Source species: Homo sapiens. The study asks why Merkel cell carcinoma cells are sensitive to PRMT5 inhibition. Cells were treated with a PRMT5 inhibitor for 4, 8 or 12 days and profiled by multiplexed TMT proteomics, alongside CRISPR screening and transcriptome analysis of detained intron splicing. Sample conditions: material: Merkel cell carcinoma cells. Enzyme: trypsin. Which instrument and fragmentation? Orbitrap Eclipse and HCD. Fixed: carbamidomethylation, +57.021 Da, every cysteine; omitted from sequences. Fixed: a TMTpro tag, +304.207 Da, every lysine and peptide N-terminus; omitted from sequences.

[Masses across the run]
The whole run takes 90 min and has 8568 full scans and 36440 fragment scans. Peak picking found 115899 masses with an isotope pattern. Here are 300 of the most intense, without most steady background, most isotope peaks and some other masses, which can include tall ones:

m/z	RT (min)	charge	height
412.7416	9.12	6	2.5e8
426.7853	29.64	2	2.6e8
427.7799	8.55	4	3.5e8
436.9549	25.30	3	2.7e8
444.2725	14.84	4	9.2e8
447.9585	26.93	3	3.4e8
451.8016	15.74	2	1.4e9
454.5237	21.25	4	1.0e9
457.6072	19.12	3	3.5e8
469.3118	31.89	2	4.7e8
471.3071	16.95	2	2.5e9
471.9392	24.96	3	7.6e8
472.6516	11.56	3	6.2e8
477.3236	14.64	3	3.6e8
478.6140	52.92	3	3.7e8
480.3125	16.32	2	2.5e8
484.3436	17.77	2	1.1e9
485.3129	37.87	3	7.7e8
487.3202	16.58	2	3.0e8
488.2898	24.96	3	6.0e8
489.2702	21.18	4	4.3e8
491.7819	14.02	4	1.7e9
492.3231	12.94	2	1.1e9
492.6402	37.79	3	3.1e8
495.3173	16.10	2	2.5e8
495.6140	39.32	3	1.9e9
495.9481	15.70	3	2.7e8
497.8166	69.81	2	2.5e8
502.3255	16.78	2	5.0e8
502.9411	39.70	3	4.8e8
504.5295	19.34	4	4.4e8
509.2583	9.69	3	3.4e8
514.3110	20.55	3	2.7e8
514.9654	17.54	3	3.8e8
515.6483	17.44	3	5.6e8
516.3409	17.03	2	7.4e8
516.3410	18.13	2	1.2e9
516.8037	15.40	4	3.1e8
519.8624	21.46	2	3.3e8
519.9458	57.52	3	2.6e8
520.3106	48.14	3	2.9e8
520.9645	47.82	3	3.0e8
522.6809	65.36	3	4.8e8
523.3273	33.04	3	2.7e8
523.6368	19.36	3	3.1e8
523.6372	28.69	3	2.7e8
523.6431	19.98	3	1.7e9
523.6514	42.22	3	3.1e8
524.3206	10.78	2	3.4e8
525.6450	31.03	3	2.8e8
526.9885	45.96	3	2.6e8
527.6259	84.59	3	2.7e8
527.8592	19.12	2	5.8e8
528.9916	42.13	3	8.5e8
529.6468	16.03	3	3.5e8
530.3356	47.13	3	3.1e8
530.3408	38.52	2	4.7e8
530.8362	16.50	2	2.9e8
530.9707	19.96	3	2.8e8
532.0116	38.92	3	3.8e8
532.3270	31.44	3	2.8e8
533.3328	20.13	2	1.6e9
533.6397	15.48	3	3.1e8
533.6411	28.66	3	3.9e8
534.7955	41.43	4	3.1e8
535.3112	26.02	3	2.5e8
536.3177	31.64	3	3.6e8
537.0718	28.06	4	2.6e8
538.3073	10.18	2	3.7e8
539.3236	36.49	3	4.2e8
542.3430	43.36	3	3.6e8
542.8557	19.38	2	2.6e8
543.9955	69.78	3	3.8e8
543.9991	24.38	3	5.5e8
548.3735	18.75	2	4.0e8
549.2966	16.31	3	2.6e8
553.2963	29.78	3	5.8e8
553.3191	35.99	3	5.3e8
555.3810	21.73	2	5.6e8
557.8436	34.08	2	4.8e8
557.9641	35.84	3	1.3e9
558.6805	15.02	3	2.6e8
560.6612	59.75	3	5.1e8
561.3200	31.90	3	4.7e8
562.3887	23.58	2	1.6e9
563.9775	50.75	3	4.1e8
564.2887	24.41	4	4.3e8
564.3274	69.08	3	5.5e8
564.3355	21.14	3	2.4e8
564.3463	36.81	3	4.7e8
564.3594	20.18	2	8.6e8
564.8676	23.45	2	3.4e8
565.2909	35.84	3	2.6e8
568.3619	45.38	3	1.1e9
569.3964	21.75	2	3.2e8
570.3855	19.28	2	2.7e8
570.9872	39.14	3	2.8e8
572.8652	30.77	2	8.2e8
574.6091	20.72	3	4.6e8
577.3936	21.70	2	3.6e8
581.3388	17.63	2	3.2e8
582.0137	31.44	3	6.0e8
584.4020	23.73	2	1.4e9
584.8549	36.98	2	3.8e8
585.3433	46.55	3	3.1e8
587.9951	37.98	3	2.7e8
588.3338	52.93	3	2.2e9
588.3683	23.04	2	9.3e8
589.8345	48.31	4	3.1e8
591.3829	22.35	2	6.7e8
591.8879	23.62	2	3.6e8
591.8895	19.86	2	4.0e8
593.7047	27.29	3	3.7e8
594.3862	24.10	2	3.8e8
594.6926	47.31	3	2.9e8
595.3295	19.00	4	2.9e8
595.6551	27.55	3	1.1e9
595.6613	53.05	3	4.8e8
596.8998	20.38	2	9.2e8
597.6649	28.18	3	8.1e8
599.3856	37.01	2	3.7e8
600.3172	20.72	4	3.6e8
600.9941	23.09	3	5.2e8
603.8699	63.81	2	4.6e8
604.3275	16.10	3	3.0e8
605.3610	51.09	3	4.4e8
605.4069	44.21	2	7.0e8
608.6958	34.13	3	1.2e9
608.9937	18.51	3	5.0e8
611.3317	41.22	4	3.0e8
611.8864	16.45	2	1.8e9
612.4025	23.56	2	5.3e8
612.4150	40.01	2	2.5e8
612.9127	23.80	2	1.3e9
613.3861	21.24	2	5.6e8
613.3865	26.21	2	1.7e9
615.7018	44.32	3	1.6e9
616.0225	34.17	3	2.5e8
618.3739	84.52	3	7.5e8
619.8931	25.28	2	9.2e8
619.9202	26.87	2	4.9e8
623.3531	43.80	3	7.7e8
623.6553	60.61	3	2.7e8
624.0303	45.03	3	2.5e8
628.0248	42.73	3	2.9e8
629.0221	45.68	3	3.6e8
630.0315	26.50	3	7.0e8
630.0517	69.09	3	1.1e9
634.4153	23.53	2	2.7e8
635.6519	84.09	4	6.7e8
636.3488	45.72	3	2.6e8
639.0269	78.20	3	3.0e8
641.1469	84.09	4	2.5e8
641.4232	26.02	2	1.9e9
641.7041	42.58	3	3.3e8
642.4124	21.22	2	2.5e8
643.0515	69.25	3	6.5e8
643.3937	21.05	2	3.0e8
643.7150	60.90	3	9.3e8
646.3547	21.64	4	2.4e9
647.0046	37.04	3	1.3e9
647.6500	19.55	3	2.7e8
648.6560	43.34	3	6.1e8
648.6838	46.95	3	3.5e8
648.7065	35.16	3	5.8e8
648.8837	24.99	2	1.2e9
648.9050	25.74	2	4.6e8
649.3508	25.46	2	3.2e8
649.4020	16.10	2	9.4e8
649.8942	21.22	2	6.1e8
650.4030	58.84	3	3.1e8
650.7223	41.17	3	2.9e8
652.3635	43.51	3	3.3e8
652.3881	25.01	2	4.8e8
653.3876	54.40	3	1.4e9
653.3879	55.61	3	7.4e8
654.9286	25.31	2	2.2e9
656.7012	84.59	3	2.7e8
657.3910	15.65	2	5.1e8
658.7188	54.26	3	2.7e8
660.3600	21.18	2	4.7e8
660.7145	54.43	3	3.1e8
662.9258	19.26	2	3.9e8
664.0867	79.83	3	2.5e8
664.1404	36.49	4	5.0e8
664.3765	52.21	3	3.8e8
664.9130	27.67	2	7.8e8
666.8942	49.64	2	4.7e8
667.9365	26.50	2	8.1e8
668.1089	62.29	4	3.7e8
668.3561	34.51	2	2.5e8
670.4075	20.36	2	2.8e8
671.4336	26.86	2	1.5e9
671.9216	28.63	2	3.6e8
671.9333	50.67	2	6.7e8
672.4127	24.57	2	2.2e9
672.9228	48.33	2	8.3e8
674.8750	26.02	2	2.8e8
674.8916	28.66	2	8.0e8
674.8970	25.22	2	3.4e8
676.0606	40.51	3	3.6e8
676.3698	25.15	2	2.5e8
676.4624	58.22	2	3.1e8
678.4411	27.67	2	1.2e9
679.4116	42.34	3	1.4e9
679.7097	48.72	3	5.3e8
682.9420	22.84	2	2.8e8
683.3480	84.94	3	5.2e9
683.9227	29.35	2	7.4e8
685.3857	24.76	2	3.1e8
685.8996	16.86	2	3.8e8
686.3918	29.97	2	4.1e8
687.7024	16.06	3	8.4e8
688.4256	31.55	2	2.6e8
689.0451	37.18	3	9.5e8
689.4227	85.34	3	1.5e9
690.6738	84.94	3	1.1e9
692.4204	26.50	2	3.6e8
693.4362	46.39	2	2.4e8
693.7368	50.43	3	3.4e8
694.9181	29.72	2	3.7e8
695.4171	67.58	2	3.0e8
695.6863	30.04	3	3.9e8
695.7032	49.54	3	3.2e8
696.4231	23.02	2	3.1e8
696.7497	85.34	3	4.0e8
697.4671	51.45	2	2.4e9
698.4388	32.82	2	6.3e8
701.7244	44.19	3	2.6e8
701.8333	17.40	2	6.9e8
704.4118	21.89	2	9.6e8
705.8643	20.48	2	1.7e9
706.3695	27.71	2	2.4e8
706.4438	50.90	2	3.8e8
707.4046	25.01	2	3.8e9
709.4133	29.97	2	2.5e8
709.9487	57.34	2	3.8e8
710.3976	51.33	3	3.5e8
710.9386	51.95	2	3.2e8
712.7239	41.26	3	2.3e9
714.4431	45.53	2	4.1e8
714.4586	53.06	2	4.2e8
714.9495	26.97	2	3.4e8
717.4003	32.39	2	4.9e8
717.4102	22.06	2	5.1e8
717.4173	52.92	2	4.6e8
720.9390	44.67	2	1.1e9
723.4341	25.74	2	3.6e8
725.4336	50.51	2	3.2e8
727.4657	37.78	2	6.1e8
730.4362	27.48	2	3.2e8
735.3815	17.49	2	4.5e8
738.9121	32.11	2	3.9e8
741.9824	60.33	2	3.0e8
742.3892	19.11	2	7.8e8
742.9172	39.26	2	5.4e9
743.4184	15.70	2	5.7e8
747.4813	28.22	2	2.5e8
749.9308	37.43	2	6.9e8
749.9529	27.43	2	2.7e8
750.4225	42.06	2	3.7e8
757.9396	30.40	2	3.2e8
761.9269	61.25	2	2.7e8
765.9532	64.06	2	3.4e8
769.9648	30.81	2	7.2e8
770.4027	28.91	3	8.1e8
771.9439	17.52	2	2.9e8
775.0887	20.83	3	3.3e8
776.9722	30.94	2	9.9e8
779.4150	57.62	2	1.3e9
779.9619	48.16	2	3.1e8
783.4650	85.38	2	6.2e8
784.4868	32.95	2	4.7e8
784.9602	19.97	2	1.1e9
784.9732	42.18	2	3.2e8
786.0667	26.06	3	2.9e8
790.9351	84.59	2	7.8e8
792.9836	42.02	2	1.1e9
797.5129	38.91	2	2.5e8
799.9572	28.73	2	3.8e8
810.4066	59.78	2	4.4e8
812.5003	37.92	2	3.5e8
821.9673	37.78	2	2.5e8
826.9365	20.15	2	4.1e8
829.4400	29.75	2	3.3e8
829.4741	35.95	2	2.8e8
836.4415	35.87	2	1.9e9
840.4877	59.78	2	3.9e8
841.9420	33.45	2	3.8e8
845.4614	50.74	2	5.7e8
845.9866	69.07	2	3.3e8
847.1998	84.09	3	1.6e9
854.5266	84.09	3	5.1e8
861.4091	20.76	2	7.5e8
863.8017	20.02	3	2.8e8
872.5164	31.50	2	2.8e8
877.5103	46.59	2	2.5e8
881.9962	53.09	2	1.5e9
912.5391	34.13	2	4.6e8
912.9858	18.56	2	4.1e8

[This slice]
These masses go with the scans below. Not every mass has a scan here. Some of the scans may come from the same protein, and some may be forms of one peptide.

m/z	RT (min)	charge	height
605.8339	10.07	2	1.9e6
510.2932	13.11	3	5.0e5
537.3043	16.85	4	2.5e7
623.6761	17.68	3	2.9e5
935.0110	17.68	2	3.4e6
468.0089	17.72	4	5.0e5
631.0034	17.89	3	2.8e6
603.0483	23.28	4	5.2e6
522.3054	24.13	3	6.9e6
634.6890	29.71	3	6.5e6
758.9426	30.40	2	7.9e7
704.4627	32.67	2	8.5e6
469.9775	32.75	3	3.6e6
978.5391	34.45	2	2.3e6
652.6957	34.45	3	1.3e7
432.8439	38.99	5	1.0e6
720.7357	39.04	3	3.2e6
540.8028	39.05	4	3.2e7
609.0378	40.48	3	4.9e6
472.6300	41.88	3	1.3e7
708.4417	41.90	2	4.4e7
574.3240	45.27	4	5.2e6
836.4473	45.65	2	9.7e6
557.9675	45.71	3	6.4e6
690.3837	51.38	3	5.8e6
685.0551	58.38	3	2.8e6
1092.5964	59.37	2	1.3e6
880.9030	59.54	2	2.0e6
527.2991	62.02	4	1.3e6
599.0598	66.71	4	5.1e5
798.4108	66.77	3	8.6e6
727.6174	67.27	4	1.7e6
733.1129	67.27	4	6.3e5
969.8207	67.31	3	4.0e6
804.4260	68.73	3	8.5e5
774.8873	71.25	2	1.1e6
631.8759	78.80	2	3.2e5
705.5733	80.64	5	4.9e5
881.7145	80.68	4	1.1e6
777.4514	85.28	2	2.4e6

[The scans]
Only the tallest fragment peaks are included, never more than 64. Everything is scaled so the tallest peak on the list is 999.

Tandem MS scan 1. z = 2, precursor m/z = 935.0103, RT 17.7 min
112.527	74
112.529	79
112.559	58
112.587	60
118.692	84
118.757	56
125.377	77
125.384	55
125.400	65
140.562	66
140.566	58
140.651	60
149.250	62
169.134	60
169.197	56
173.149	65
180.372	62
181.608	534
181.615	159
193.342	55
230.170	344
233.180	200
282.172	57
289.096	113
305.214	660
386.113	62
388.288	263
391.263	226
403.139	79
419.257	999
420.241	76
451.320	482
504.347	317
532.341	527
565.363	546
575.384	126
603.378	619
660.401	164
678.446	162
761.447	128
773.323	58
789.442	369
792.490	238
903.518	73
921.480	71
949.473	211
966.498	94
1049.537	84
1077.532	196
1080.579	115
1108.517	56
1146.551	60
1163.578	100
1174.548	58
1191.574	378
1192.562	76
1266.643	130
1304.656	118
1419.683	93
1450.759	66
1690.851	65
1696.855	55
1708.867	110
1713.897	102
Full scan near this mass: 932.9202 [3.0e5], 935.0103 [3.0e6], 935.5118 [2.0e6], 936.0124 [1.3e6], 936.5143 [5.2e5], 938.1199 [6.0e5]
What each peak is: 289.096 -> int. CQ, 305.214 -> cleaved tag, 391.263 -> a1, 403.139 -> int. CQN, 419.257 -> b1, 451.320 -> y1, 504.347 -> a2, 532.341 -> b2, 565.363 -> y2, 575.384 -> a3, 603.378 -> b3, 660.401 -> b4, 678.446 -> y3, 761.447 -> a5, 789.442 -> b5, 792.490 -> y4, 903.518 -> y5-NH3, 921.480 -> a6, 949.473 -> b6, 1049.537 -> a7, 1077.532 -> b7, 1080.579 -> y6, 1163.578 -> a8, 1174.548 -> b8-NH3, 1191.574 -> b8, 1266.643 -> y8, 1304.656 -> b9, 1450.759 -> y10
Peptide: NLAGECQNINK
Confidence: 0.99

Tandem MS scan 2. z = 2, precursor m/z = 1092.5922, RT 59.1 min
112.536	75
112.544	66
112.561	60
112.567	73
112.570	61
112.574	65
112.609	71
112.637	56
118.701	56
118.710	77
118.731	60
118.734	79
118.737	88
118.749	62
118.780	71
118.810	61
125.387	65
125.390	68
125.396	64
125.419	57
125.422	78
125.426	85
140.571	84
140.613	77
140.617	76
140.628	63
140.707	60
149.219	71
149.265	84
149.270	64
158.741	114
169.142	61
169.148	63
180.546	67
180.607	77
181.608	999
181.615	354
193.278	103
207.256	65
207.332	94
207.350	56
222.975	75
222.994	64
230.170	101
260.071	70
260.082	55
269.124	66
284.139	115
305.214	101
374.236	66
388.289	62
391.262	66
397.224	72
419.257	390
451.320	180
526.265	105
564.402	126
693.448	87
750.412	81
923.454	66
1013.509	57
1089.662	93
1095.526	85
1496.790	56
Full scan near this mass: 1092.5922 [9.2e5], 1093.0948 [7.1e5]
What each peak is: 305.214 -> cleaved tag, 391.262 -> a1, 419.257 -> b1, 451.320 -> y1, 564.402 -> y2, 693.448 -> y3, 750.412 -> b4, 1089.662 -> y6, 1095.526 -> b7
Peptide: NPSFSEEPWLEIK
Confidence: 0.99

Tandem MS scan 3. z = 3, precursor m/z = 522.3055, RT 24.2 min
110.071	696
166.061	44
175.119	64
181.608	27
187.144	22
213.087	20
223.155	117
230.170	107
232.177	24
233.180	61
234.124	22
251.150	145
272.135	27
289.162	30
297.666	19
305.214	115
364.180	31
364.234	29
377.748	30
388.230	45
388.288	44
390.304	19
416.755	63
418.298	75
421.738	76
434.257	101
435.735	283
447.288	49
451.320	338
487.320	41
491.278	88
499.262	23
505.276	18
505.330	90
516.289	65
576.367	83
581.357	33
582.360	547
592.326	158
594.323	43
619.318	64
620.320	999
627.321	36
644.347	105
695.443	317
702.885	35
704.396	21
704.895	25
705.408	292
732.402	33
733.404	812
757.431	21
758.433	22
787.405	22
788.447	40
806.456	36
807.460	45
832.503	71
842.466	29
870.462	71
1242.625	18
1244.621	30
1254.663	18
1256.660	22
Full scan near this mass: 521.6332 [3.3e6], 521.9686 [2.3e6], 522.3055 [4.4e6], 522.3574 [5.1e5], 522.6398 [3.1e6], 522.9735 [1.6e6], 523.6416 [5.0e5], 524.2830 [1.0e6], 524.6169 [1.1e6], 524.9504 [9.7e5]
What each peak is: 110.071 -> imm(H), 223.155 -> int. IH-CO, 251.150 -> int. IH, 305.214 -> cleaved tag, 364.234 -> int. IHL, 416.755 -> y4^2, 434.257 -> b1, 435.735 -> b5^2, 451.320 -> y1, 491.278 -> b2, 582.360 -> y2, 592.326 -> a3, 620.320 -> b3, 695.443 -> y3, 705.408 -> a4, 733.404 -> b4, 832.503 -> y4, 842.466 -> a5, 870.462 -> b5
Peptide: EGEIHLMK
Confidence: 0.99

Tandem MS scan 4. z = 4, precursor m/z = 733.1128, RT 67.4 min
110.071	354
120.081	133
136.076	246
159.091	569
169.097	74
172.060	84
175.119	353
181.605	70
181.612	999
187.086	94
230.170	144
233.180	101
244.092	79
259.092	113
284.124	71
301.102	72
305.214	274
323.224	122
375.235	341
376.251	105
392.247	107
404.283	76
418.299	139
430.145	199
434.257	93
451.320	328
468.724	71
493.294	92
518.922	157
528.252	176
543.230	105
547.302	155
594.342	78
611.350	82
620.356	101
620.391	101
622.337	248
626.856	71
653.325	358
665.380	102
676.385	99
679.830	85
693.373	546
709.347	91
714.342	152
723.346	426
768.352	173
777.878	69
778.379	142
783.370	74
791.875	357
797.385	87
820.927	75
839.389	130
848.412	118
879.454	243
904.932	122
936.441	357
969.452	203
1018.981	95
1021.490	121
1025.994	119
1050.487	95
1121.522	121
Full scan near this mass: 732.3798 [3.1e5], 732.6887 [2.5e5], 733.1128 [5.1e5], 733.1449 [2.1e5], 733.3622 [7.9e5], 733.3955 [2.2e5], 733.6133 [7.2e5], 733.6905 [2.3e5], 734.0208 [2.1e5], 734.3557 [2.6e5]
What each peak is: no assignments
Peptide: unknown

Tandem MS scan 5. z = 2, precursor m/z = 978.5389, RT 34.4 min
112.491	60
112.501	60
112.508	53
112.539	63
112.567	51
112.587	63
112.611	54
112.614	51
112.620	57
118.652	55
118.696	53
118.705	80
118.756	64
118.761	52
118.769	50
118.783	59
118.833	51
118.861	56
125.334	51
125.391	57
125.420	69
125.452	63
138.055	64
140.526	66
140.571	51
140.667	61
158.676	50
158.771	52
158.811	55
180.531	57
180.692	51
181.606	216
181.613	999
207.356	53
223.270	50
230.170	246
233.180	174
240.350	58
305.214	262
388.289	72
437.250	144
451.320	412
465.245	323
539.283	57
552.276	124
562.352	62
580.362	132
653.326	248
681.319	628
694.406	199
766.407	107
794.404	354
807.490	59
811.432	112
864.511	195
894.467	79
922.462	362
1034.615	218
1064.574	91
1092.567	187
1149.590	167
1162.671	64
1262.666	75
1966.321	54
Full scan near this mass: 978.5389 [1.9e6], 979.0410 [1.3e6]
What each peak is: 305.214 -> cleaved tag, 437.250 -> a1, 451.320 -> y1, 465.245 -> b1, 552.276 -> b2, 562.352 -> y2-H2O, 580.362 -> y2, 653.326 -> a3, 681.319 -> b3, 694.406 -> y3, 766.407 -> a4, 794.404 -> b4, 807.490 -> y4, 864.511 -> y5, 894.467 -> a5, 922.462 -> b5, 1034.615 -> y7, 1064.574 -> a7, 1092.567 -> b7, 1149.590 -> b8, 1162.671 -> y8, 1262.666 -> b9
Peptide: CSELQGIGLNEK
Confidence: 0.99

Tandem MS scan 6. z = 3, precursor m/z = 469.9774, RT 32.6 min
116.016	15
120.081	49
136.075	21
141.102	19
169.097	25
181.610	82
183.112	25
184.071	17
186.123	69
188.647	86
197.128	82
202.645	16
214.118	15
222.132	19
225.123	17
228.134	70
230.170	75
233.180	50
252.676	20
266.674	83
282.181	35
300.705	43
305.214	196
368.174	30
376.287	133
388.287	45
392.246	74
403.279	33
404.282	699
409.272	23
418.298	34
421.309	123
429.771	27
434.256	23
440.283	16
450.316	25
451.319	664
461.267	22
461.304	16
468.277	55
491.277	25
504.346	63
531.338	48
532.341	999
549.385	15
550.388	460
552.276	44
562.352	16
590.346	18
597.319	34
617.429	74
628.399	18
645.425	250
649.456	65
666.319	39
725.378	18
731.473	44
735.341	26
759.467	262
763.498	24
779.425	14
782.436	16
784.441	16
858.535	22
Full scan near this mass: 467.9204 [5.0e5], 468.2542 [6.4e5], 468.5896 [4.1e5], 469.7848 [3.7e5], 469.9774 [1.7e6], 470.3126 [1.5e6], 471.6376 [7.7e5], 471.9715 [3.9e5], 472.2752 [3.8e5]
What each peak is: 186.123 -> int. NV-CO, 214.118 -> int. NV, 228.134 -> int. IN, 305.214 -> cleaved tag, 376.287 -> a1, 404.282 -> b1, 451.319 -> y1, 504.346 -> a2, 532.341 -> b2, 550.388 -> y2, 617.429 -> a3, 628.399 -> b3-NH3, 645.425 -> b3, 649.456 -> y3, 731.473 -> a4, 759.467 -> b4, 763.498 -> y4, 858.535 -> b5
Peptide: VQINVVK
Confidence: 0.99

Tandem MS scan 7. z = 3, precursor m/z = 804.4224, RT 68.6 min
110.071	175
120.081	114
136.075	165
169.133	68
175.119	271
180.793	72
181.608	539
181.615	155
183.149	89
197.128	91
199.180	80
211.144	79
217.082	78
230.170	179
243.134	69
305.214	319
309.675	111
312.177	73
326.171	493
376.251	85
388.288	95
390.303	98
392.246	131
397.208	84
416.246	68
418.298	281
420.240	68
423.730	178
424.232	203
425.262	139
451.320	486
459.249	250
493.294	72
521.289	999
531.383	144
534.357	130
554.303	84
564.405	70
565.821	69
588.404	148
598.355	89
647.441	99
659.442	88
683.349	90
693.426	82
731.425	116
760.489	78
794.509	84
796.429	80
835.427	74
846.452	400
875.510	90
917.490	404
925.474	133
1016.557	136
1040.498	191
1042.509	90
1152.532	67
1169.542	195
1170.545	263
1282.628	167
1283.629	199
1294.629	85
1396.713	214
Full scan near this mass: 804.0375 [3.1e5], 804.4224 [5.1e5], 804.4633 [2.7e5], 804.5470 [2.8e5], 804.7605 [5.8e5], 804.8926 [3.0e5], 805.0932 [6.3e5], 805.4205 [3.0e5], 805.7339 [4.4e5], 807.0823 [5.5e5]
What each peak is: 110.071 -> imm(H), 175.119 -> y1, 305.214 -> cleaved tag, 312.177 -> y2, 326.171 -> int. PLD, 392.246 -> b1, 397.208 -> int. PLDA, 425.262 -> y3, 493.294 -> a2, 521.289 -> b2, 554.303 -> y4, 683.349 -> y5, 731.425 -> b4, 796.429 -> y6, 846.452 -> b5, 917.490 -> b6, 925.474 -> y7, 1016.557 -> b7, 1040.498 -> y8, 1169.542 -> y9, 1170.545 -> y9 iso1, 1282.628 -> y10, 1283.629 -> y10 iso1
Peptide: SEPLDAVLIEDELEELHR
Confidence: 0.99

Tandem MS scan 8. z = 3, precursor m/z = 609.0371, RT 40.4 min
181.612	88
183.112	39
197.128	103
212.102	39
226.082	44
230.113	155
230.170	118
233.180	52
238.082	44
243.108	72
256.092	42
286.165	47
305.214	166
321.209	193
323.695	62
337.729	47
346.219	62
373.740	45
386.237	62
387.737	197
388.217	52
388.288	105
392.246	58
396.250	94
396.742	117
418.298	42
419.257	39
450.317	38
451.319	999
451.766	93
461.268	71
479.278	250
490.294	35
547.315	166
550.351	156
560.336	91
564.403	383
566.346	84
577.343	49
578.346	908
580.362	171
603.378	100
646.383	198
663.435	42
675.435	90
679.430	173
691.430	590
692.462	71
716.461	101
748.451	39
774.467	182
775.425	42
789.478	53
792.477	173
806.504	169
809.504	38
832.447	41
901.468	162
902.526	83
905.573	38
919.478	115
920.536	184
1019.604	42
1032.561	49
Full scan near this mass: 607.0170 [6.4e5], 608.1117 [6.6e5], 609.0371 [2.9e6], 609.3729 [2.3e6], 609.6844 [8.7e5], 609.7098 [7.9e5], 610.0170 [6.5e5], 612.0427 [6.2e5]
What each peak is: 212.102 -> int. TQ-H2O, 230.113 -> int. TQ, 243.108 -> int. NQ, 305.214 -> cleaved tag, 392.246 -> b1, 451.319 -> y1, 461.268 -> b2-H2O, 479.278 -> b2, 550.351 -> a3, 560.336 -> b3-H2O, 564.403 -> y2, 578.346 -> b3, 663.435 -> a4, 675.435 -> y3-NH3, 691.430 -> b4, 692.462 -> y3, 774.467 -> b5-H2O, 789.478 -> y4-NH3, 792.477 -> b5, 806.504 -> y4, 902.526 -> b6-H2O, 905.573 -> y5, 920.536 -> b6, 1019.604 -> b7
Peptide: SSVLTQVNQLK
Confidence: 0.99

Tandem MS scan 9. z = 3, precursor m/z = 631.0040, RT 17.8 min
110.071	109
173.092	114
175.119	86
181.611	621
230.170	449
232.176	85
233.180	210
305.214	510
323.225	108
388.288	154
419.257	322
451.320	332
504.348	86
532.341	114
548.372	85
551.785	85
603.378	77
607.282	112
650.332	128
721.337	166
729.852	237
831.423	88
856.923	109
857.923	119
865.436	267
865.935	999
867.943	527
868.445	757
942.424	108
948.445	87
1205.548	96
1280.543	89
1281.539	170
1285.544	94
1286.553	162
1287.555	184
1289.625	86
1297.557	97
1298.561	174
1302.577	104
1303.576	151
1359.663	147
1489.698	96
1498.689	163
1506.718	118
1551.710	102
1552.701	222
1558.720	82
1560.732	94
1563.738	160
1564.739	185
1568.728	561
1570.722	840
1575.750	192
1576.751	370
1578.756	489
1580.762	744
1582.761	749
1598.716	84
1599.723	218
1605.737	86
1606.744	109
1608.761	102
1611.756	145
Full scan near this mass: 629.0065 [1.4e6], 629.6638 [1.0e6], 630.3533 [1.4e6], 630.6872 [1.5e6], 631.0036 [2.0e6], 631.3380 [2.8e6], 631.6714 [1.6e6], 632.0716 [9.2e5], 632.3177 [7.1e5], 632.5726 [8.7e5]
What each peak is: no assignments
Peptide: not identified

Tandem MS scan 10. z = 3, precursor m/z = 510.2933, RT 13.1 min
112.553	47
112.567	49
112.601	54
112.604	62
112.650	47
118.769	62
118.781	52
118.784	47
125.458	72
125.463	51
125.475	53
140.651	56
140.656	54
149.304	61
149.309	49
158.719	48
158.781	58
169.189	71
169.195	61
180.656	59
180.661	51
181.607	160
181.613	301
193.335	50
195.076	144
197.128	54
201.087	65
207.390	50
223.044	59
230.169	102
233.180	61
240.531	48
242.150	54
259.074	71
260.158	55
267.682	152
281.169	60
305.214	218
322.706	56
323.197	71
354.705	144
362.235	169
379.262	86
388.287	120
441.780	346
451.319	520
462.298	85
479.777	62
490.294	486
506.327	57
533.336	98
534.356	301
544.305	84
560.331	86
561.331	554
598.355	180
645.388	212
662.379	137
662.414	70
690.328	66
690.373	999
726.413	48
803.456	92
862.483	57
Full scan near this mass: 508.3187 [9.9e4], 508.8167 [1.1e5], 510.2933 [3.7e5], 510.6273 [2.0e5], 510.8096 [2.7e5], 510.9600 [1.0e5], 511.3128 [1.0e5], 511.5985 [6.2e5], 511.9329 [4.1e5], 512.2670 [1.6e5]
What each peak is: 201.087 -> int. AE, 242.150 -> int. LQ, 305.214 -> cleaved tag, 362.235 -> b1, 451.319 -> y1, 462.298 -> a2, 490.294 -> b2, 533.336 -> a3, 534.356 -> y2-CH4SO, 544.305 -> b3-NH3, 561.331 -> b3, 598.355 -> y2, 662.379 -> a4, 662.414 -> y3-CH4SO, 690.373 -> b4, 726.413 -> y3, 803.456 -> b5
Peptide: GQAELQM(+15.99)K
Confidence: 0.99

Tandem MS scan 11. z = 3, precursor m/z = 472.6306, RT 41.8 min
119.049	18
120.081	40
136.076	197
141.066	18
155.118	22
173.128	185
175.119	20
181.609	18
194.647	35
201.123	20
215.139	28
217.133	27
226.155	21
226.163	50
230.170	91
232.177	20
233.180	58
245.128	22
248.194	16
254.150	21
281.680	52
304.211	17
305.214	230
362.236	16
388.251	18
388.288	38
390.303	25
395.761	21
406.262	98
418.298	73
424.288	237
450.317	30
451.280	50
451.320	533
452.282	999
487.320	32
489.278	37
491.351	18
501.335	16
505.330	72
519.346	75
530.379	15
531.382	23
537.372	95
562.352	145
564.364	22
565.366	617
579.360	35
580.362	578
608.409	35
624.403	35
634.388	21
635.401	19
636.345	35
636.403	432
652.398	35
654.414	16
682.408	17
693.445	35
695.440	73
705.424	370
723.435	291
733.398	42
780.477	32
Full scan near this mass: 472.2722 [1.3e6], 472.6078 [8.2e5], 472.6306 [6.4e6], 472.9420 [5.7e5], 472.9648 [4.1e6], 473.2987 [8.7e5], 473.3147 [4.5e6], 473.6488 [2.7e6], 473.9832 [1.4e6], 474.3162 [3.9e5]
What each peak is: 120.081 -> imm(F), 173.128 -> int. SI-CO, 201.123 -> int. SI, 226.163 -> y1^2, 281.680 -> y2-H2O^2, 305.214 -> cleaved tag, 424.288 -> a1, 451.320 -> y1, 452.282 -> b1, 537.372 -> a2, 562.352 -> y2-H2O, 565.366 -> b2, 580.362 -> y2, 608.409 -> a3, 636.403 -> b3, 693.445 -> y3, 695.440 -> a4, 705.424 -> b4-H2O, 723.435 -> b4, 780.477 -> y4
Peptide: FIASIEK
Confidence: 0.99

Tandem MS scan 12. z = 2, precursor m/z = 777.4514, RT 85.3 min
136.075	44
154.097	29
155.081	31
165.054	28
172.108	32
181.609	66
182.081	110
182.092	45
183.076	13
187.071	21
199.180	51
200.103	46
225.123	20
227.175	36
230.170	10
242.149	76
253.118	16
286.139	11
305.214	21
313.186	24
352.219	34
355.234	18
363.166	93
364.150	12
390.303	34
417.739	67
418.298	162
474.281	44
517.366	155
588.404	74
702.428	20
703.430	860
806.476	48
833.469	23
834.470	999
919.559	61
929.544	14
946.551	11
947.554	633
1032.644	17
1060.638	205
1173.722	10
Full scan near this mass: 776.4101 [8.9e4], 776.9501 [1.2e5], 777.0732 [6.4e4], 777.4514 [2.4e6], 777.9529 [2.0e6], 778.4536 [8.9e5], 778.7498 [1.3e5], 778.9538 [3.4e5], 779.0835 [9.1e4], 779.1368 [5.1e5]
What each peak is: 136.075 -> imm(Y), 172.108 -> int. QA-CO, 182.081 -> y1, 187.071 -> int. AD, 199.180 -> int. LL-CO, 200.103 -> int. QA, 227.175 -> int. LL, 242.149 -> int. IQ, 253.118 -> y2, 286.139 -> int. VAD, 305.214 -> cleaved tag, 313.186 -> int. IQA, 355.234 -> int. LIQ, 363.166 -> y3-H2O, 364.150 -> y3-NH3, 390.303 -> a1, 418.298 -> b1, 517.366 -> b2, 588.404 -> b3, 703.430 -> b4, 806.476 -> a5, 834.470 -> b5, 919.559 -> a6, 929.544 -> b6-H2O, 947.554 -> b6, 1032.644 -> a7, 1060.638 -> b7, 1173.722 -> b8
Peptide: LVADMLLIQAY
Confidence: 0.99

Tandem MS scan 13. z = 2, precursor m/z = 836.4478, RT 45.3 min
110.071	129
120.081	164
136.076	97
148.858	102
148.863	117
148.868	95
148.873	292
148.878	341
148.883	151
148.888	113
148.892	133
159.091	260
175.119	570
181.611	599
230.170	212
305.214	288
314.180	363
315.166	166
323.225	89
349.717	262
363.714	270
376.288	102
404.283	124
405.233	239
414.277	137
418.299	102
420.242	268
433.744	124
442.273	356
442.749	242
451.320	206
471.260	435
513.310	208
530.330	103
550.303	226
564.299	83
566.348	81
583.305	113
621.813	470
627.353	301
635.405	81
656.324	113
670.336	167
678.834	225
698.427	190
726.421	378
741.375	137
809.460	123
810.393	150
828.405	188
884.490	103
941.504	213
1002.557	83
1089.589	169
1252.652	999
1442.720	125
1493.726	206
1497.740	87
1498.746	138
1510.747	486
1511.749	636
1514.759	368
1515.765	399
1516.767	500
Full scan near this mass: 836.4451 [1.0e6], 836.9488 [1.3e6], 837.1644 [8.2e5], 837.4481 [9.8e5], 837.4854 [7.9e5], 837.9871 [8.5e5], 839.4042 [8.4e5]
What each peak is: 136.076 -> imm(Y), 175.119 -> y1, 305.214 -> cleaved tag, 315.166 -> int. SIN, 420.242 -> b1, 530.330 -> y4, 583.305 -> b2, 670.336 -> b3, 741.375 -> b4, 810.393 -> b5-H2O, 828.405 -> b5, 1002.557 -> y9, 1089.589 -> y10, 1252.652 -> y11
Peptide: DYSASINSLLER
Confidence: 0.99

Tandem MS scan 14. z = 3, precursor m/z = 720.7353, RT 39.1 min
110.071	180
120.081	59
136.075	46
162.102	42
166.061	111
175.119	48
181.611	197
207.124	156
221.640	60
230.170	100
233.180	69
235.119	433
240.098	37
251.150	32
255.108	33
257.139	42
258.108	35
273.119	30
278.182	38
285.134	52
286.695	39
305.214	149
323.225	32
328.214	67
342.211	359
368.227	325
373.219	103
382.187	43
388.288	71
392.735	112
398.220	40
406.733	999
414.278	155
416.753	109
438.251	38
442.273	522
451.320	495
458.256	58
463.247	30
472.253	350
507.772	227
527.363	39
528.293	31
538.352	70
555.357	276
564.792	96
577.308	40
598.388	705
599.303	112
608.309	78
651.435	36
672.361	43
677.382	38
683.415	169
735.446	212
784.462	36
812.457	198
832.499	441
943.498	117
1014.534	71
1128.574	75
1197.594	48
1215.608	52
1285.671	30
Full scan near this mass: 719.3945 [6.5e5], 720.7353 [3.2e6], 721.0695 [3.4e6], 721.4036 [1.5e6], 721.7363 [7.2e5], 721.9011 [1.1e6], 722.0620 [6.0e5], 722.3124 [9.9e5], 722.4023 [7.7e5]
What each peak is: 110.071 -> imm(H), 120.081 -> imm(F), 207.124 -> int. PH-CO, 221.640 -> b1^2, 235.119 -> int. PH, 240.098 -> int. QE-H2O, 255.108 -> int. ANS-H2O, 257.139 -> int. HF-CO, 258.108 -> int. QE, 273.119 -> int. ANS, 278.182 -> b2^2, 285.134 -> int. HF, 305.214 -> cleaved tag, 342.211 -> b3^2, 368.227 -> y3^2, 382.187 -> int. PHF, 398.220 -> b4-NH3^2, 406.733 -> b4^2, 414.278 -> a1, 416.753 -> y4^2, 442.273 -> b1, 451.320 -> y1, 463.247 -> b5-H2O^2, 472.253 -> b5^2, 507.772 -> b6^2, 527.363 -> a2, 555.357 -> b2, 564.792 -> b7^2, 598.388 -> y2, 599.303 -> b8-H2O^2, 608.309 -> b8^2, 683.415 -> b3, 735.446 -> y3, 784.462 -> a4, 812.457 -> b4, 832.499 -> y4, 943.498 -> b5, 1014.534 -> b6, 1128.574 -> b7, 1197.594 -> b8-H2O, 1215.608 -> b8
Peptide: HLQEMANSLPHFK
Confidence: 0.99

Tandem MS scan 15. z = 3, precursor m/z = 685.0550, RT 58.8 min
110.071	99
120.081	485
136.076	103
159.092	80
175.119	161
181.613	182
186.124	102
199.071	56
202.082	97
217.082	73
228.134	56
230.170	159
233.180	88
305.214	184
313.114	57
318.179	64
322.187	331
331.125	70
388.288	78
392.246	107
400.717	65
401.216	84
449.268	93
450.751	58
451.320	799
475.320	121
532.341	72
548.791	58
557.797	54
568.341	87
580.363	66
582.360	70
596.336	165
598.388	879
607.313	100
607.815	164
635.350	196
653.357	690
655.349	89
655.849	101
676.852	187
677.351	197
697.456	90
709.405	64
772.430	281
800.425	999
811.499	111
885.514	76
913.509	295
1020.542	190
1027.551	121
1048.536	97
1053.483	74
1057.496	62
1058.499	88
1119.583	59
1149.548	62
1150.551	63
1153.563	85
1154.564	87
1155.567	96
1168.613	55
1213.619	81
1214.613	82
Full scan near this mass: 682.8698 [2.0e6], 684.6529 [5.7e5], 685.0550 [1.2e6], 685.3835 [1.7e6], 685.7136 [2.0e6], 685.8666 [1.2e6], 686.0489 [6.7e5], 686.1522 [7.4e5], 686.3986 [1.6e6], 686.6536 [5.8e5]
What each peak is: 305.214 -> cleaved tag, 451.320 -> y1, 475.320 -> b2, 580.363 -> y2, 635.350 -> b3, 709.405 -> y3
Peptide: GLCPSVAEIIEEK
Confidence: 0.90

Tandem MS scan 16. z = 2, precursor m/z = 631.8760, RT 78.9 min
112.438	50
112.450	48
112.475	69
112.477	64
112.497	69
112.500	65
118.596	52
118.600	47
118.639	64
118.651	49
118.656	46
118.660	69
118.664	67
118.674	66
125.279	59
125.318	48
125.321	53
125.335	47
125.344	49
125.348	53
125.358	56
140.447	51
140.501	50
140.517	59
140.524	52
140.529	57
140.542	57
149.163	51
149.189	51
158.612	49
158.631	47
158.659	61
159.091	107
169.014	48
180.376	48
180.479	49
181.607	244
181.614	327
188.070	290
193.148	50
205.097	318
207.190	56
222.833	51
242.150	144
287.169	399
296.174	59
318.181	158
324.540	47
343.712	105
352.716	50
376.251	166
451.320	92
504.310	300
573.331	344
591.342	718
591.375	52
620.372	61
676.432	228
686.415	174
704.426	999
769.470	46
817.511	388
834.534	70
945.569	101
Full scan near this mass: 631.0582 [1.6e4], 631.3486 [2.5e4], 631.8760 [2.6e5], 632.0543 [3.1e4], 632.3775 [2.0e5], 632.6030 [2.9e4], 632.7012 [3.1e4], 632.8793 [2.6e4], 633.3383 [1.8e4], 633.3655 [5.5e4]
What each peak is: 159.091 -> imm(W), 205.097 -> y1, 242.150 -> int. LQ, 318.181 -> y2, 376.251 -> b1, 504.310 -> b2, 573.331 -> b3-H2O, 591.342 -> b3, 676.432 -> a4, 686.415 -> b4-H2O, 704.426 -> b4, 817.511 -> b5, 945.569 -> b6
Peptide: AQSLLQLW
Confidence: 0.99

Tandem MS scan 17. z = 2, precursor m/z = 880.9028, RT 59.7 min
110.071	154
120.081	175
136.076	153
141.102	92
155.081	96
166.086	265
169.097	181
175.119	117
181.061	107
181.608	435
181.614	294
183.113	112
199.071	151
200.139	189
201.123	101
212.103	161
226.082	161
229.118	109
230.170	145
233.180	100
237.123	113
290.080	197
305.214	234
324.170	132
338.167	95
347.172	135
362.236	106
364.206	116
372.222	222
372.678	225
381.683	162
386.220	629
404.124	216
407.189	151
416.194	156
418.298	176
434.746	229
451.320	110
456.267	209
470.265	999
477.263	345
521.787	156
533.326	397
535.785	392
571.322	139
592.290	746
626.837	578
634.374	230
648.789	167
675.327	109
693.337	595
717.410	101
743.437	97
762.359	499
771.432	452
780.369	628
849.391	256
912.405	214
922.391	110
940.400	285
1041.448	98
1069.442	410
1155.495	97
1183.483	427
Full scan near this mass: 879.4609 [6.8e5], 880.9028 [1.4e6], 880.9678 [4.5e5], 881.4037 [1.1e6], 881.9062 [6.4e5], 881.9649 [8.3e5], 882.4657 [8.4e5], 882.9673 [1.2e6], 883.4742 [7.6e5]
What each peak is: 120.081 -> imm(F), 166.086 -> y1, 237.123 -> y2, 305.214 -> cleaved tag, 362.236 -> b1, 404.124 -> int. CEN, 477.263 -> b2, 592.290 -> b3, 675.327 -> b4-H2O, 693.337 -> b4, 762.359 -> b5-H2O, 780.369 -> b5, 912.405 -> a6, 922.391 -> b6-H2O, 940.400 -> b6, 1041.448 -> a7, 1069.442 -> b7, 1155.495 -> a8, 1183.483 -> b8
Peptide: GDDTSCENLLDAF
Confidence: 0.99

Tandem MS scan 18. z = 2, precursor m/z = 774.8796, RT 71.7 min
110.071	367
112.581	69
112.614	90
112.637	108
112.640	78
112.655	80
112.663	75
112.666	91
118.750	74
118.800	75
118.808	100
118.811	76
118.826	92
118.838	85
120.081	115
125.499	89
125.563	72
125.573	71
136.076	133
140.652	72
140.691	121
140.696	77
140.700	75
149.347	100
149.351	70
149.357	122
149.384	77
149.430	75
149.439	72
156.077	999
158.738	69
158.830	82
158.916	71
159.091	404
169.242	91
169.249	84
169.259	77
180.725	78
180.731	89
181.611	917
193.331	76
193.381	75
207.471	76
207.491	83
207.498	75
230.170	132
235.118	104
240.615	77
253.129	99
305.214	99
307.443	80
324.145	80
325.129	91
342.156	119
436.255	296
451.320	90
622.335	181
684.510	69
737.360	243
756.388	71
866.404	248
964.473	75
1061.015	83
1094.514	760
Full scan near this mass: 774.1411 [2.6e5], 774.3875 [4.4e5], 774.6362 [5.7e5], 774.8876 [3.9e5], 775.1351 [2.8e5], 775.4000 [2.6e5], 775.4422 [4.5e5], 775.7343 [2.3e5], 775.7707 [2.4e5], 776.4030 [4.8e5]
What each peak is: 110.071 -> imm(H), 156.077 -> y1, 159.091 -> imm(W), 305.214 -> cleaved tag, 324.145 -> y2-H2O, 342.156 -> y2, 436.255 -> b1, 622.335 -> b2, 737.360 -> b3, 866.404 -> b4, 1094.514 -> b6
Peptide: MWDELDLWH
Confidence: 0.99

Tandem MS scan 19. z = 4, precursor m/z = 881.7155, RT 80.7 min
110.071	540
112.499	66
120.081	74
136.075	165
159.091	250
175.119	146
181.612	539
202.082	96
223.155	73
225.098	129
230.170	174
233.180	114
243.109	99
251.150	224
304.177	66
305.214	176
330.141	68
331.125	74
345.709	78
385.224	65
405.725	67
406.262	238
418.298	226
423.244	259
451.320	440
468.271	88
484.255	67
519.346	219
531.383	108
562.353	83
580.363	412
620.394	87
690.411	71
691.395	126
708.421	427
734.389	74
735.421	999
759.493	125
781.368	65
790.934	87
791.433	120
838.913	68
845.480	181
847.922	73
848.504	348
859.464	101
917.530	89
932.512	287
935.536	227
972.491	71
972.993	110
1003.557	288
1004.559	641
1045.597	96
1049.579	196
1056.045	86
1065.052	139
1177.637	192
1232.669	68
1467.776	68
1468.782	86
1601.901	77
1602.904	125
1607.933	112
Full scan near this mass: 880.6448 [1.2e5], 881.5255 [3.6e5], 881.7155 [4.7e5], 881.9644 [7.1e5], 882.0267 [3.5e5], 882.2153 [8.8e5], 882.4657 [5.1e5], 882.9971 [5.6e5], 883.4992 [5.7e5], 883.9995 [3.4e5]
What each peak is: 110.071 -> imm(H), 136.075 -> imm(Y), 159.091 -> imm(W), 202.082 -> int. SN, 223.155 -> int. LH-CO, 225.098 -> int. SH, 243.109 -> int. NQ, 251.150 -> int. LH, 305.214 -> cleaved tag, 330.141 -> int. SNQ, 331.125 -> int. DNT, 345.709 -> y3-H2O^2, 406.262 -> b1, 423.244 -> y4^2, 451.320 -> y1, 519.346 -> b2, 562.353 -> y2-H2O, 580.363 -> y2, 620.394 -> b3, 690.411 -> y3-H2O, 691.395 -> y3-NH3, 708.421 -> y3, 734.389 -> y10^2, 735.421 -> b4, 790.934 -> y11^2, 791.433 -> y11^2 iso1, 845.480 -> y4, 848.504 -> b5, 859.464 -> y12^2, 917.530 -> b6-H2O, 932.512 -> y5, 935.536 -> b6, 972.491 -> b14^2, 972.993 -> b14^2 iso1, 1045.597 -> y6, 1049.579 -> b7, 1056.045 -> b16-NH3^2, 1177.637 -> b8, 1467.776 -> y10, 1468.782 -> y10 iso1
Peptide: TLTDISNQWDNTLHLASTYLSHQEK
Confidence: 0.99

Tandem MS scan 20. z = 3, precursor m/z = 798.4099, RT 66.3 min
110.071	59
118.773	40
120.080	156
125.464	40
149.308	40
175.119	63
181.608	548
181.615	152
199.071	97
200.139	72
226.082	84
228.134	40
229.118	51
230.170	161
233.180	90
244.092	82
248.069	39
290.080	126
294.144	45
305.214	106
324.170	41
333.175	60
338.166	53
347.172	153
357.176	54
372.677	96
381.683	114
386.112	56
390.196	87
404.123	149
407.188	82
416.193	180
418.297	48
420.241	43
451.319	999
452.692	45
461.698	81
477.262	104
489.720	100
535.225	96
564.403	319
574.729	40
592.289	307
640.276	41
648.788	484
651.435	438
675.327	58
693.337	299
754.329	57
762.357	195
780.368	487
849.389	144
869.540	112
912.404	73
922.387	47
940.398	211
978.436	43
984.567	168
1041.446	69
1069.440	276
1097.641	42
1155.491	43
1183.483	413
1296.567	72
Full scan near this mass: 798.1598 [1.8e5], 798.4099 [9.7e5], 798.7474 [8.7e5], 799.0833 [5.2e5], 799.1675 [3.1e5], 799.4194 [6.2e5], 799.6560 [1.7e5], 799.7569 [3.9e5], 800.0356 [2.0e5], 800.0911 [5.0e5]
Compared with scan 17, the neutral mass is about 632.42 Da heavier. The peaks in common include scan 17's b2, b3, b4, b5, b6, b7 and b8. Shifted by that mass: that scan's y2 to 869.540 (y5 here).
What each peak is: 120.080 -> imm(F), 200.139 -> int. NL-CO, 226.082 -> int. EN-H2O, 228.134 -> int. NL, 229.118 -> int. LD, 244.092 -> int. EN, 248.069 -> int. SC, 290.080 -> int. CE, 305.214 -> cleaved tag, 357.176 -> int. ENL, 386.112 -> int. CEN-H2O, 404.123 -> int. CEN, 451.319 -> y1, 477.262 -> b2, 564.403 -> y2, 592.289 -> b3, 651.435 -> y3, 675.327 -> b4-H2O, 693.337 -> b4, 762.357 -> b5-H2O, 780.368 -> b5, 869.540 -> y5, 912.404 -> a6, 922.387 -> b6-H2O, 940.398 -> b6, 984.567 -> y6, 1041.446 -> a7, 1069.440 -> b7, 1097.641 -> y7, 1155.491 -> a8, 1183.483 -> b8, 1296.567 -> b9
Peptide: GDDTSCENLLDAFSIK
Confidence: 0.99

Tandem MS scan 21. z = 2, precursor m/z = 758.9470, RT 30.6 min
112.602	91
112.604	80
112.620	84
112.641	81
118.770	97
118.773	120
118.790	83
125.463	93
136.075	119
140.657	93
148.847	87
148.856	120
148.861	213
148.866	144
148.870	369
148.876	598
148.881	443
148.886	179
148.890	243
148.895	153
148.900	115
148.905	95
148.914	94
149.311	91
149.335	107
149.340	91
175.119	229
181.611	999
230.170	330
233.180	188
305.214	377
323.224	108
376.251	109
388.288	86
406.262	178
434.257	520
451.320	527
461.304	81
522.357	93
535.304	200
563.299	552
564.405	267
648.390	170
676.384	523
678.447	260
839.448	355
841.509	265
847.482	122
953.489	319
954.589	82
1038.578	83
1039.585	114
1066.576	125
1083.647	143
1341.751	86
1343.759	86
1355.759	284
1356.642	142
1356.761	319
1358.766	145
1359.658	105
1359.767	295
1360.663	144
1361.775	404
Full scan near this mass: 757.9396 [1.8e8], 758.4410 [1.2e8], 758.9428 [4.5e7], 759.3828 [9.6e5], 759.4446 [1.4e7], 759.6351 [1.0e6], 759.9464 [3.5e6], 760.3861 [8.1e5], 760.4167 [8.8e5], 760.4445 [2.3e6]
What each peak is: 136.075 -> imm(Y), 305.214 -> cleaved tag, 406.262 -> a1, 434.257 -> b1, 451.320 -> y1, 535.304 -> a2, 563.299 -> b2, 564.405 -> y2, 648.390 -> a3, 676.384 -> b3, 678.447 -> y3, 839.448 -> b4, 841.509 -> y4, 953.489 -> b5, 954.589 -> y5, 1038.578 -> a6, 1066.576 -> b6, 1083.647 -> y6
Peptide: EEIYNLK
Confidence: 0.99

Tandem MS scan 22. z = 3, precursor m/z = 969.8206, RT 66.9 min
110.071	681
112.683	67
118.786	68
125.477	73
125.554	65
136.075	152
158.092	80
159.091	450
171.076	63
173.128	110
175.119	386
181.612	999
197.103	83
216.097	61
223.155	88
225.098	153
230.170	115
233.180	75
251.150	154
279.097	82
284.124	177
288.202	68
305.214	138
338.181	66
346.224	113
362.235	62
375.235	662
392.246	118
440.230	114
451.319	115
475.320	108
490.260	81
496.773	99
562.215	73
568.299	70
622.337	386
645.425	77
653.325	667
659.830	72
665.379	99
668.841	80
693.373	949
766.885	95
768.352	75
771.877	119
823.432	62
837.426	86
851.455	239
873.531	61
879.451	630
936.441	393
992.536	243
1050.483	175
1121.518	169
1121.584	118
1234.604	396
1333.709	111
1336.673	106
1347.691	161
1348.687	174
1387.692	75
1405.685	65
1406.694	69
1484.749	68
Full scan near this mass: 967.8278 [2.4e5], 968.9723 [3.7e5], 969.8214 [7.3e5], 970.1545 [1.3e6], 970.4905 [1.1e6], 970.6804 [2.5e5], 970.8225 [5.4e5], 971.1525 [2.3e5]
What each peak is: 110.071 -> imm(H), 136.075 -> imm(Y), 158.092 -> y1-NH3, 159.091 -> imm(W), 175.119 -> y1, 197.103 -> int. SH-CO, 216.097 -> int. NT, 223.155 -> int. HL-CO, 225.098 -> int. SH, 251.150 -> int. HL, 279.097 -> int. DY, 284.124 -> int. PAD, 288.202 -> y2, 305.214 -> cleaved tag, 338.181 -> int. SHL, 375.235 -> y3, 392.246 -> b1, 490.260 -> y4, 562.215 -> int. PADYD, 622.337 -> b3, 653.325 -> y5, 665.379 -> a4, 693.373 -> b4, 768.352 -> y6, 771.877 -> b11-H2O^2, 837.426 -> b12^2, 851.455 -> a5, 879.451 -> b5, 936.441 -> y8, 992.536 -> b6, 1050.483 -> y9, 1121.518 -> y10, 1121.584 -> b7, 1234.604 -> y11, 1336.673 -> b9, 1347.691 -> y12, 1348.687 -> y12 iso1, 1405.685 -> b10-H2O, 1406.694 -> b10-H2O iso1, 1484.749 -> y13
Peptide: STEAWIENTSHLLANPADYDSLR
Confidence: 0.99

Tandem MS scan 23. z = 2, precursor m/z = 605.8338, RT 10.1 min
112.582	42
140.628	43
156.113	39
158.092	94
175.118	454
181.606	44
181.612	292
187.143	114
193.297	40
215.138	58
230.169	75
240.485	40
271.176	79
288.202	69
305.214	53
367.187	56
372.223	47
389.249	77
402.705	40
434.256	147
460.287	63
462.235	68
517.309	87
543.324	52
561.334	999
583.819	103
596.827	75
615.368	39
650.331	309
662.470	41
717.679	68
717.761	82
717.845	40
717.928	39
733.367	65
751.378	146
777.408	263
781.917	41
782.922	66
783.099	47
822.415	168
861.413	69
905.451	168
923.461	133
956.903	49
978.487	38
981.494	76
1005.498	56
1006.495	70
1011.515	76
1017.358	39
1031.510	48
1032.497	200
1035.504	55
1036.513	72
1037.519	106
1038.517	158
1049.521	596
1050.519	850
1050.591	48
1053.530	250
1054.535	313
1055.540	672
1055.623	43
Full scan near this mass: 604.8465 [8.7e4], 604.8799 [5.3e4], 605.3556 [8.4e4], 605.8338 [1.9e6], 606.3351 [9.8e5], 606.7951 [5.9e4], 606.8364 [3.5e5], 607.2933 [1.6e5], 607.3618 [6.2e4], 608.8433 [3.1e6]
What each peak is: 158.092 -> y1-NH3, 175.118 -> y1, 271.176 -> y2-NH3, 288.202 -> y2, 305.214 -> cleaved tag, 372.223 -> y3-NH3, 389.249 -> y3, 434.256 -> b1, 460.287 -> y4, 543.324 -> y5-H2O, 561.334 -> y5, 596.827 -> p-H2O^2, 650.331 -> b3, 733.367 -> b4-H2O, 751.378 -> b4, 777.408 -> y7, 822.415 -> b5, 905.451 -> b6-H2O, 923.461 -> b6
Peptide: ETDTATLR
Confidence: 0.99

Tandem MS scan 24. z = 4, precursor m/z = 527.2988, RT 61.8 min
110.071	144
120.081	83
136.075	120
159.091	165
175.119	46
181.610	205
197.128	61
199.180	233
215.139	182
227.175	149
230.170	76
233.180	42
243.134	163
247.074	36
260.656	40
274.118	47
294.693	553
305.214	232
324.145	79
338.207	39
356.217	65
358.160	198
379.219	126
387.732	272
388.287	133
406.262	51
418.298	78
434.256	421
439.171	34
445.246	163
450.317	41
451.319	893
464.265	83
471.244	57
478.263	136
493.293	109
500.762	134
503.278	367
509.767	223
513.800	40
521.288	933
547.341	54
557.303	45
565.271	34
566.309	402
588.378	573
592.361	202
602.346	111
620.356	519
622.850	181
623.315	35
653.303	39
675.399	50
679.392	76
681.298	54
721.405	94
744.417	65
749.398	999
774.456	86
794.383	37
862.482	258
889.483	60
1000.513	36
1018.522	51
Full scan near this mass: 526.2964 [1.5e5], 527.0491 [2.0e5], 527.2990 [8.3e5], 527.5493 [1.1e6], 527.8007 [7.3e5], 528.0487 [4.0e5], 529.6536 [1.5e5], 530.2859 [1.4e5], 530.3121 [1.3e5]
What each peak is: 110.071 -> imm(H), 159.091 -> imm(W), 199.180 -> int. LL-CO, 215.139 -> int. EL-CO, 227.175 -> int. LL, 243.134 -> int. EL, 294.693 -> y2^2, 305.214 -> cleaved tag, 324.145 -> int. WH, 338.207 -> int. ELL-H2O, 356.217 -> int. ELL, 358.160 -> int. LED, 379.219 -> y3-NH3^2, 387.732 -> y3^2, 406.262 -> a1, 434.256 -> b1, 439.171 -> int. DWH, 445.246 -> y4^2, 451.319 -> y1, 471.244 -> int. LLED, 493.293 -> a2, 500.762 -> y5-H2O^2, 503.278 -> b2-H2O, 509.767 -> y5^2, 521.288 -> b2, 557.303 -> y6-H2O^2, 566.309 -> y6^2, 588.378 -> y2, 592.361 -> a3, 602.346 -> b3-H2O, 620.356 -> b3, 622.850 -> y7^2, 679.392 -> y8^2, 721.405 -> a4, 749.398 -> b4, 774.456 -> y3, 862.482 -> b5, 889.483 -> y4, 1000.513 -> y5-H2O, 1018.522 -> y5
Peptide: ESVELLLEDWHK
Confidence: 0.99

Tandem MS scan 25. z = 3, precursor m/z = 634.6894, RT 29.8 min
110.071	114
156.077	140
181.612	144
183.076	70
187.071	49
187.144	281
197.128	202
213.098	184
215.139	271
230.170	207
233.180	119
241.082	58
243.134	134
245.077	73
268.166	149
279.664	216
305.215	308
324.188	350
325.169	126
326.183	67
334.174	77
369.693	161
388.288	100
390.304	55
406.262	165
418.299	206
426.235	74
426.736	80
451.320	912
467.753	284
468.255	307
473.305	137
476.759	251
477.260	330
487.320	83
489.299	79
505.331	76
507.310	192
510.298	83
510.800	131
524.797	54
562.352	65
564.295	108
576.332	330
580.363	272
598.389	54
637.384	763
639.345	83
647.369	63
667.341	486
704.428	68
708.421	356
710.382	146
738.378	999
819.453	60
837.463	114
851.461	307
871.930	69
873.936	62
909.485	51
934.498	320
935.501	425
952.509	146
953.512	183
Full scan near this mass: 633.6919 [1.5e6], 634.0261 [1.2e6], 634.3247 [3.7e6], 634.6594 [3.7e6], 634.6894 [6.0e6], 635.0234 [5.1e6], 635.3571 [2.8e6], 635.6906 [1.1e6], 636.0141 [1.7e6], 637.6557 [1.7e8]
What each peak is: 187.071 -> int. GE, 187.144 -> int. LT-CO, 197.128 -> int. LT-H2O, 215.139 -> int. LT, 243.134 -> int. LE, 305.215 -> cleaved tag, 406.262 -> b1, 451.320 -> y1, 489.299 -> b2-H2O, 507.310 -> b2, 562.352 -> y2-H2O, 580.363 -> y2, 637.384 -> y3, 639.345 -> a3, 667.341 -> b3, 708.421 -> y4, 710.382 -> a4, 738.378 -> b4, 819.453 -> y5-H2O, 837.463 -> y5, 851.461 -> b5, 934.498 -> b6-H2O, 952.509 -> b6
Peptide: TTCALTLEAGEK
Confidence: 0.99

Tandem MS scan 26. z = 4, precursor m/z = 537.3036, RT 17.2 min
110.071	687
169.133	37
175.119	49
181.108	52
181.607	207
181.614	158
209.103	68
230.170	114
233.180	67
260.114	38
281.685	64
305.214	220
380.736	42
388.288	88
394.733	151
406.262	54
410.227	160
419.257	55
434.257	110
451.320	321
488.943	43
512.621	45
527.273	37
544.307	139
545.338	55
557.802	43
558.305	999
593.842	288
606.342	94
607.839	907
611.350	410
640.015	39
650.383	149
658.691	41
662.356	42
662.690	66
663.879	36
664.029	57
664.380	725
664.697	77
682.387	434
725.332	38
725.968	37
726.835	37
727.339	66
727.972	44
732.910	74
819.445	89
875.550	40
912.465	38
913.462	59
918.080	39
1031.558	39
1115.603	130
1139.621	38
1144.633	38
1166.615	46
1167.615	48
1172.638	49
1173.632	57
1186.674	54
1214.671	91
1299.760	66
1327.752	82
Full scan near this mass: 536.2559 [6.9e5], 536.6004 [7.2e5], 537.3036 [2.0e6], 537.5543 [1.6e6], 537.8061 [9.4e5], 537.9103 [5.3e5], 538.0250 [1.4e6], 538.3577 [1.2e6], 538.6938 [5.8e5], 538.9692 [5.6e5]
What each peak is: 110.071 -> imm(H), 181.108 -> int. HA-CO, 209.103 -> int. HA, 281.685 -> b2^2, 305.214 -> cleaved tag, 394.733 -> b4^2, 406.262 -> b1, 410.227 -> y4^2, 434.257 -> b5-H2O^2, 451.320 -> y1, 488.943 -> b10^3, 512.621 -> b11^3, 545.338 -> b2-NH3, 558.305 -> b7^2, 607.839 -> b8^2, 611.350 -> y2, 664.380 -> b9^2, 682.387 -> y3, 732.910 -> b10^2, 819.445 -> y4, 1115.603 -> b7, 1186.674 -> a8, 1214.671 -> b8, 1299.760 -> a9, 1327.752 -> b9
Peptide: TRPEPTEVLHACK
Confidence: 0.99

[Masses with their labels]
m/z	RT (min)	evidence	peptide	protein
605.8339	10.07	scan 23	ETDTATLR	SYNE2
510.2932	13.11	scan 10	GQAELQM(+15.99)K	SYNE2
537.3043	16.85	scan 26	TRPEPTEVLHACK	SYNE2
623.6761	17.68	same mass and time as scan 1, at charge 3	NLAGECQNINK	SYNE2
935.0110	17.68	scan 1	NLAGECQNINK	SYNE2
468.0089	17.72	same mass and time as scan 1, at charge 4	NLAGECQNINK	SYNE2
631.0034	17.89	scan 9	no label	-
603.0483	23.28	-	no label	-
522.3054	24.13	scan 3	EGEIHLMK	SYNE2
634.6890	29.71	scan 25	TTCALTLEAGEK	SYNE2
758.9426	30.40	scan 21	EEIYNLK	SYNE2
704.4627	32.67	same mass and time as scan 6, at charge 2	VQINVVK	SYNE2
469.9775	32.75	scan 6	VQINVVK	SYNE2
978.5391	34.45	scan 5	CSELQGIGLNEK	SYNE2
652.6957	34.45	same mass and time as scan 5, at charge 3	CSELQGIGLNEK	SYNE2
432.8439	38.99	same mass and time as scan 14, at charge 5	HLQEMANSLPHFK	SYNE2
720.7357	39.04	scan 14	HLQEMANSLPHFK	SYNE2
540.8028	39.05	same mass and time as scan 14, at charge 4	HLQEMANSLPHFK	SYNE2
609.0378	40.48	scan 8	SSVLTQVNQLK	SYNE2
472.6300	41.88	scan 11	FIASIEK	SYNE2
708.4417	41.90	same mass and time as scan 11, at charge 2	FIASIEK	SYNE2
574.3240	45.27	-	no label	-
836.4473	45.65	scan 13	DYSASINSLLER	SYNE2
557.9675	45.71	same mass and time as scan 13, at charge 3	DYSASINSLLER	SYNE2
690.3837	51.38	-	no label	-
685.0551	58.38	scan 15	GLCPSVAEIIEEK	SYNE2
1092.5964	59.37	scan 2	NPSFSEEPWLEIK	SYNE2
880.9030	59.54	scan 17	GDDTSCENLLDAF	SYNE2
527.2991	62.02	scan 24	ESVELLLEDWHK	SYNE2
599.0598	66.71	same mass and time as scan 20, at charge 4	GDDTSCENLLDAFSIK	SYNE2
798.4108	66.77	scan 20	GDDTSCENLLDAFSIK	SYNE2
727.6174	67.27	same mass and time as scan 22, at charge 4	STEAWIENTSHLLANPADYDSLR	SYNE2
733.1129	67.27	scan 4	no label	-
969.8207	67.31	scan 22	STEAWIENTSHLLANPADYDSLR	SYNE2
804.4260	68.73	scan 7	SEPLDAVLIEDELEELHR	SYNE2
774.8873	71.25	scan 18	MWDELDLWH	SYNE2
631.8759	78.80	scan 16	AQSLLQLW	SYNE2
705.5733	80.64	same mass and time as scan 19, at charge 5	TLTDISNQWDNTLHLASTYLSHQEK	SYNE2
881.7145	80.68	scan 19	TLTDISNQWDNTLHLASTYLSHQEK	SYNE2
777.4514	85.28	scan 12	LVADMLLIQAY	SYNE2

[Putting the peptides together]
- Scans 1, 2, 3, 5, 6, 7, 8, 10, 11, 12, 13, 14, 15, 16, 17, 18, 19, 20, 21, 22, 23, 24, 25 and 26: 24 peptides of Nesprin-2 (SYNE2, Q8WXH0). These scans cover residues 513-524, 548-558, 823-829, 1107-1118, 1364-1371, 1394-1409, 1486-1498, 2115-2139, 2215-2227, 2563-2569, 2684-2691, 2979-2985, 3723-3731, 3796-3818, 4230-4242, 4786-4796, 5020-5027, 5259-5269, 5346-5358, 5380-5387, 5586-5597, 5756-5767 and 6314-6331 of its 6885 residues.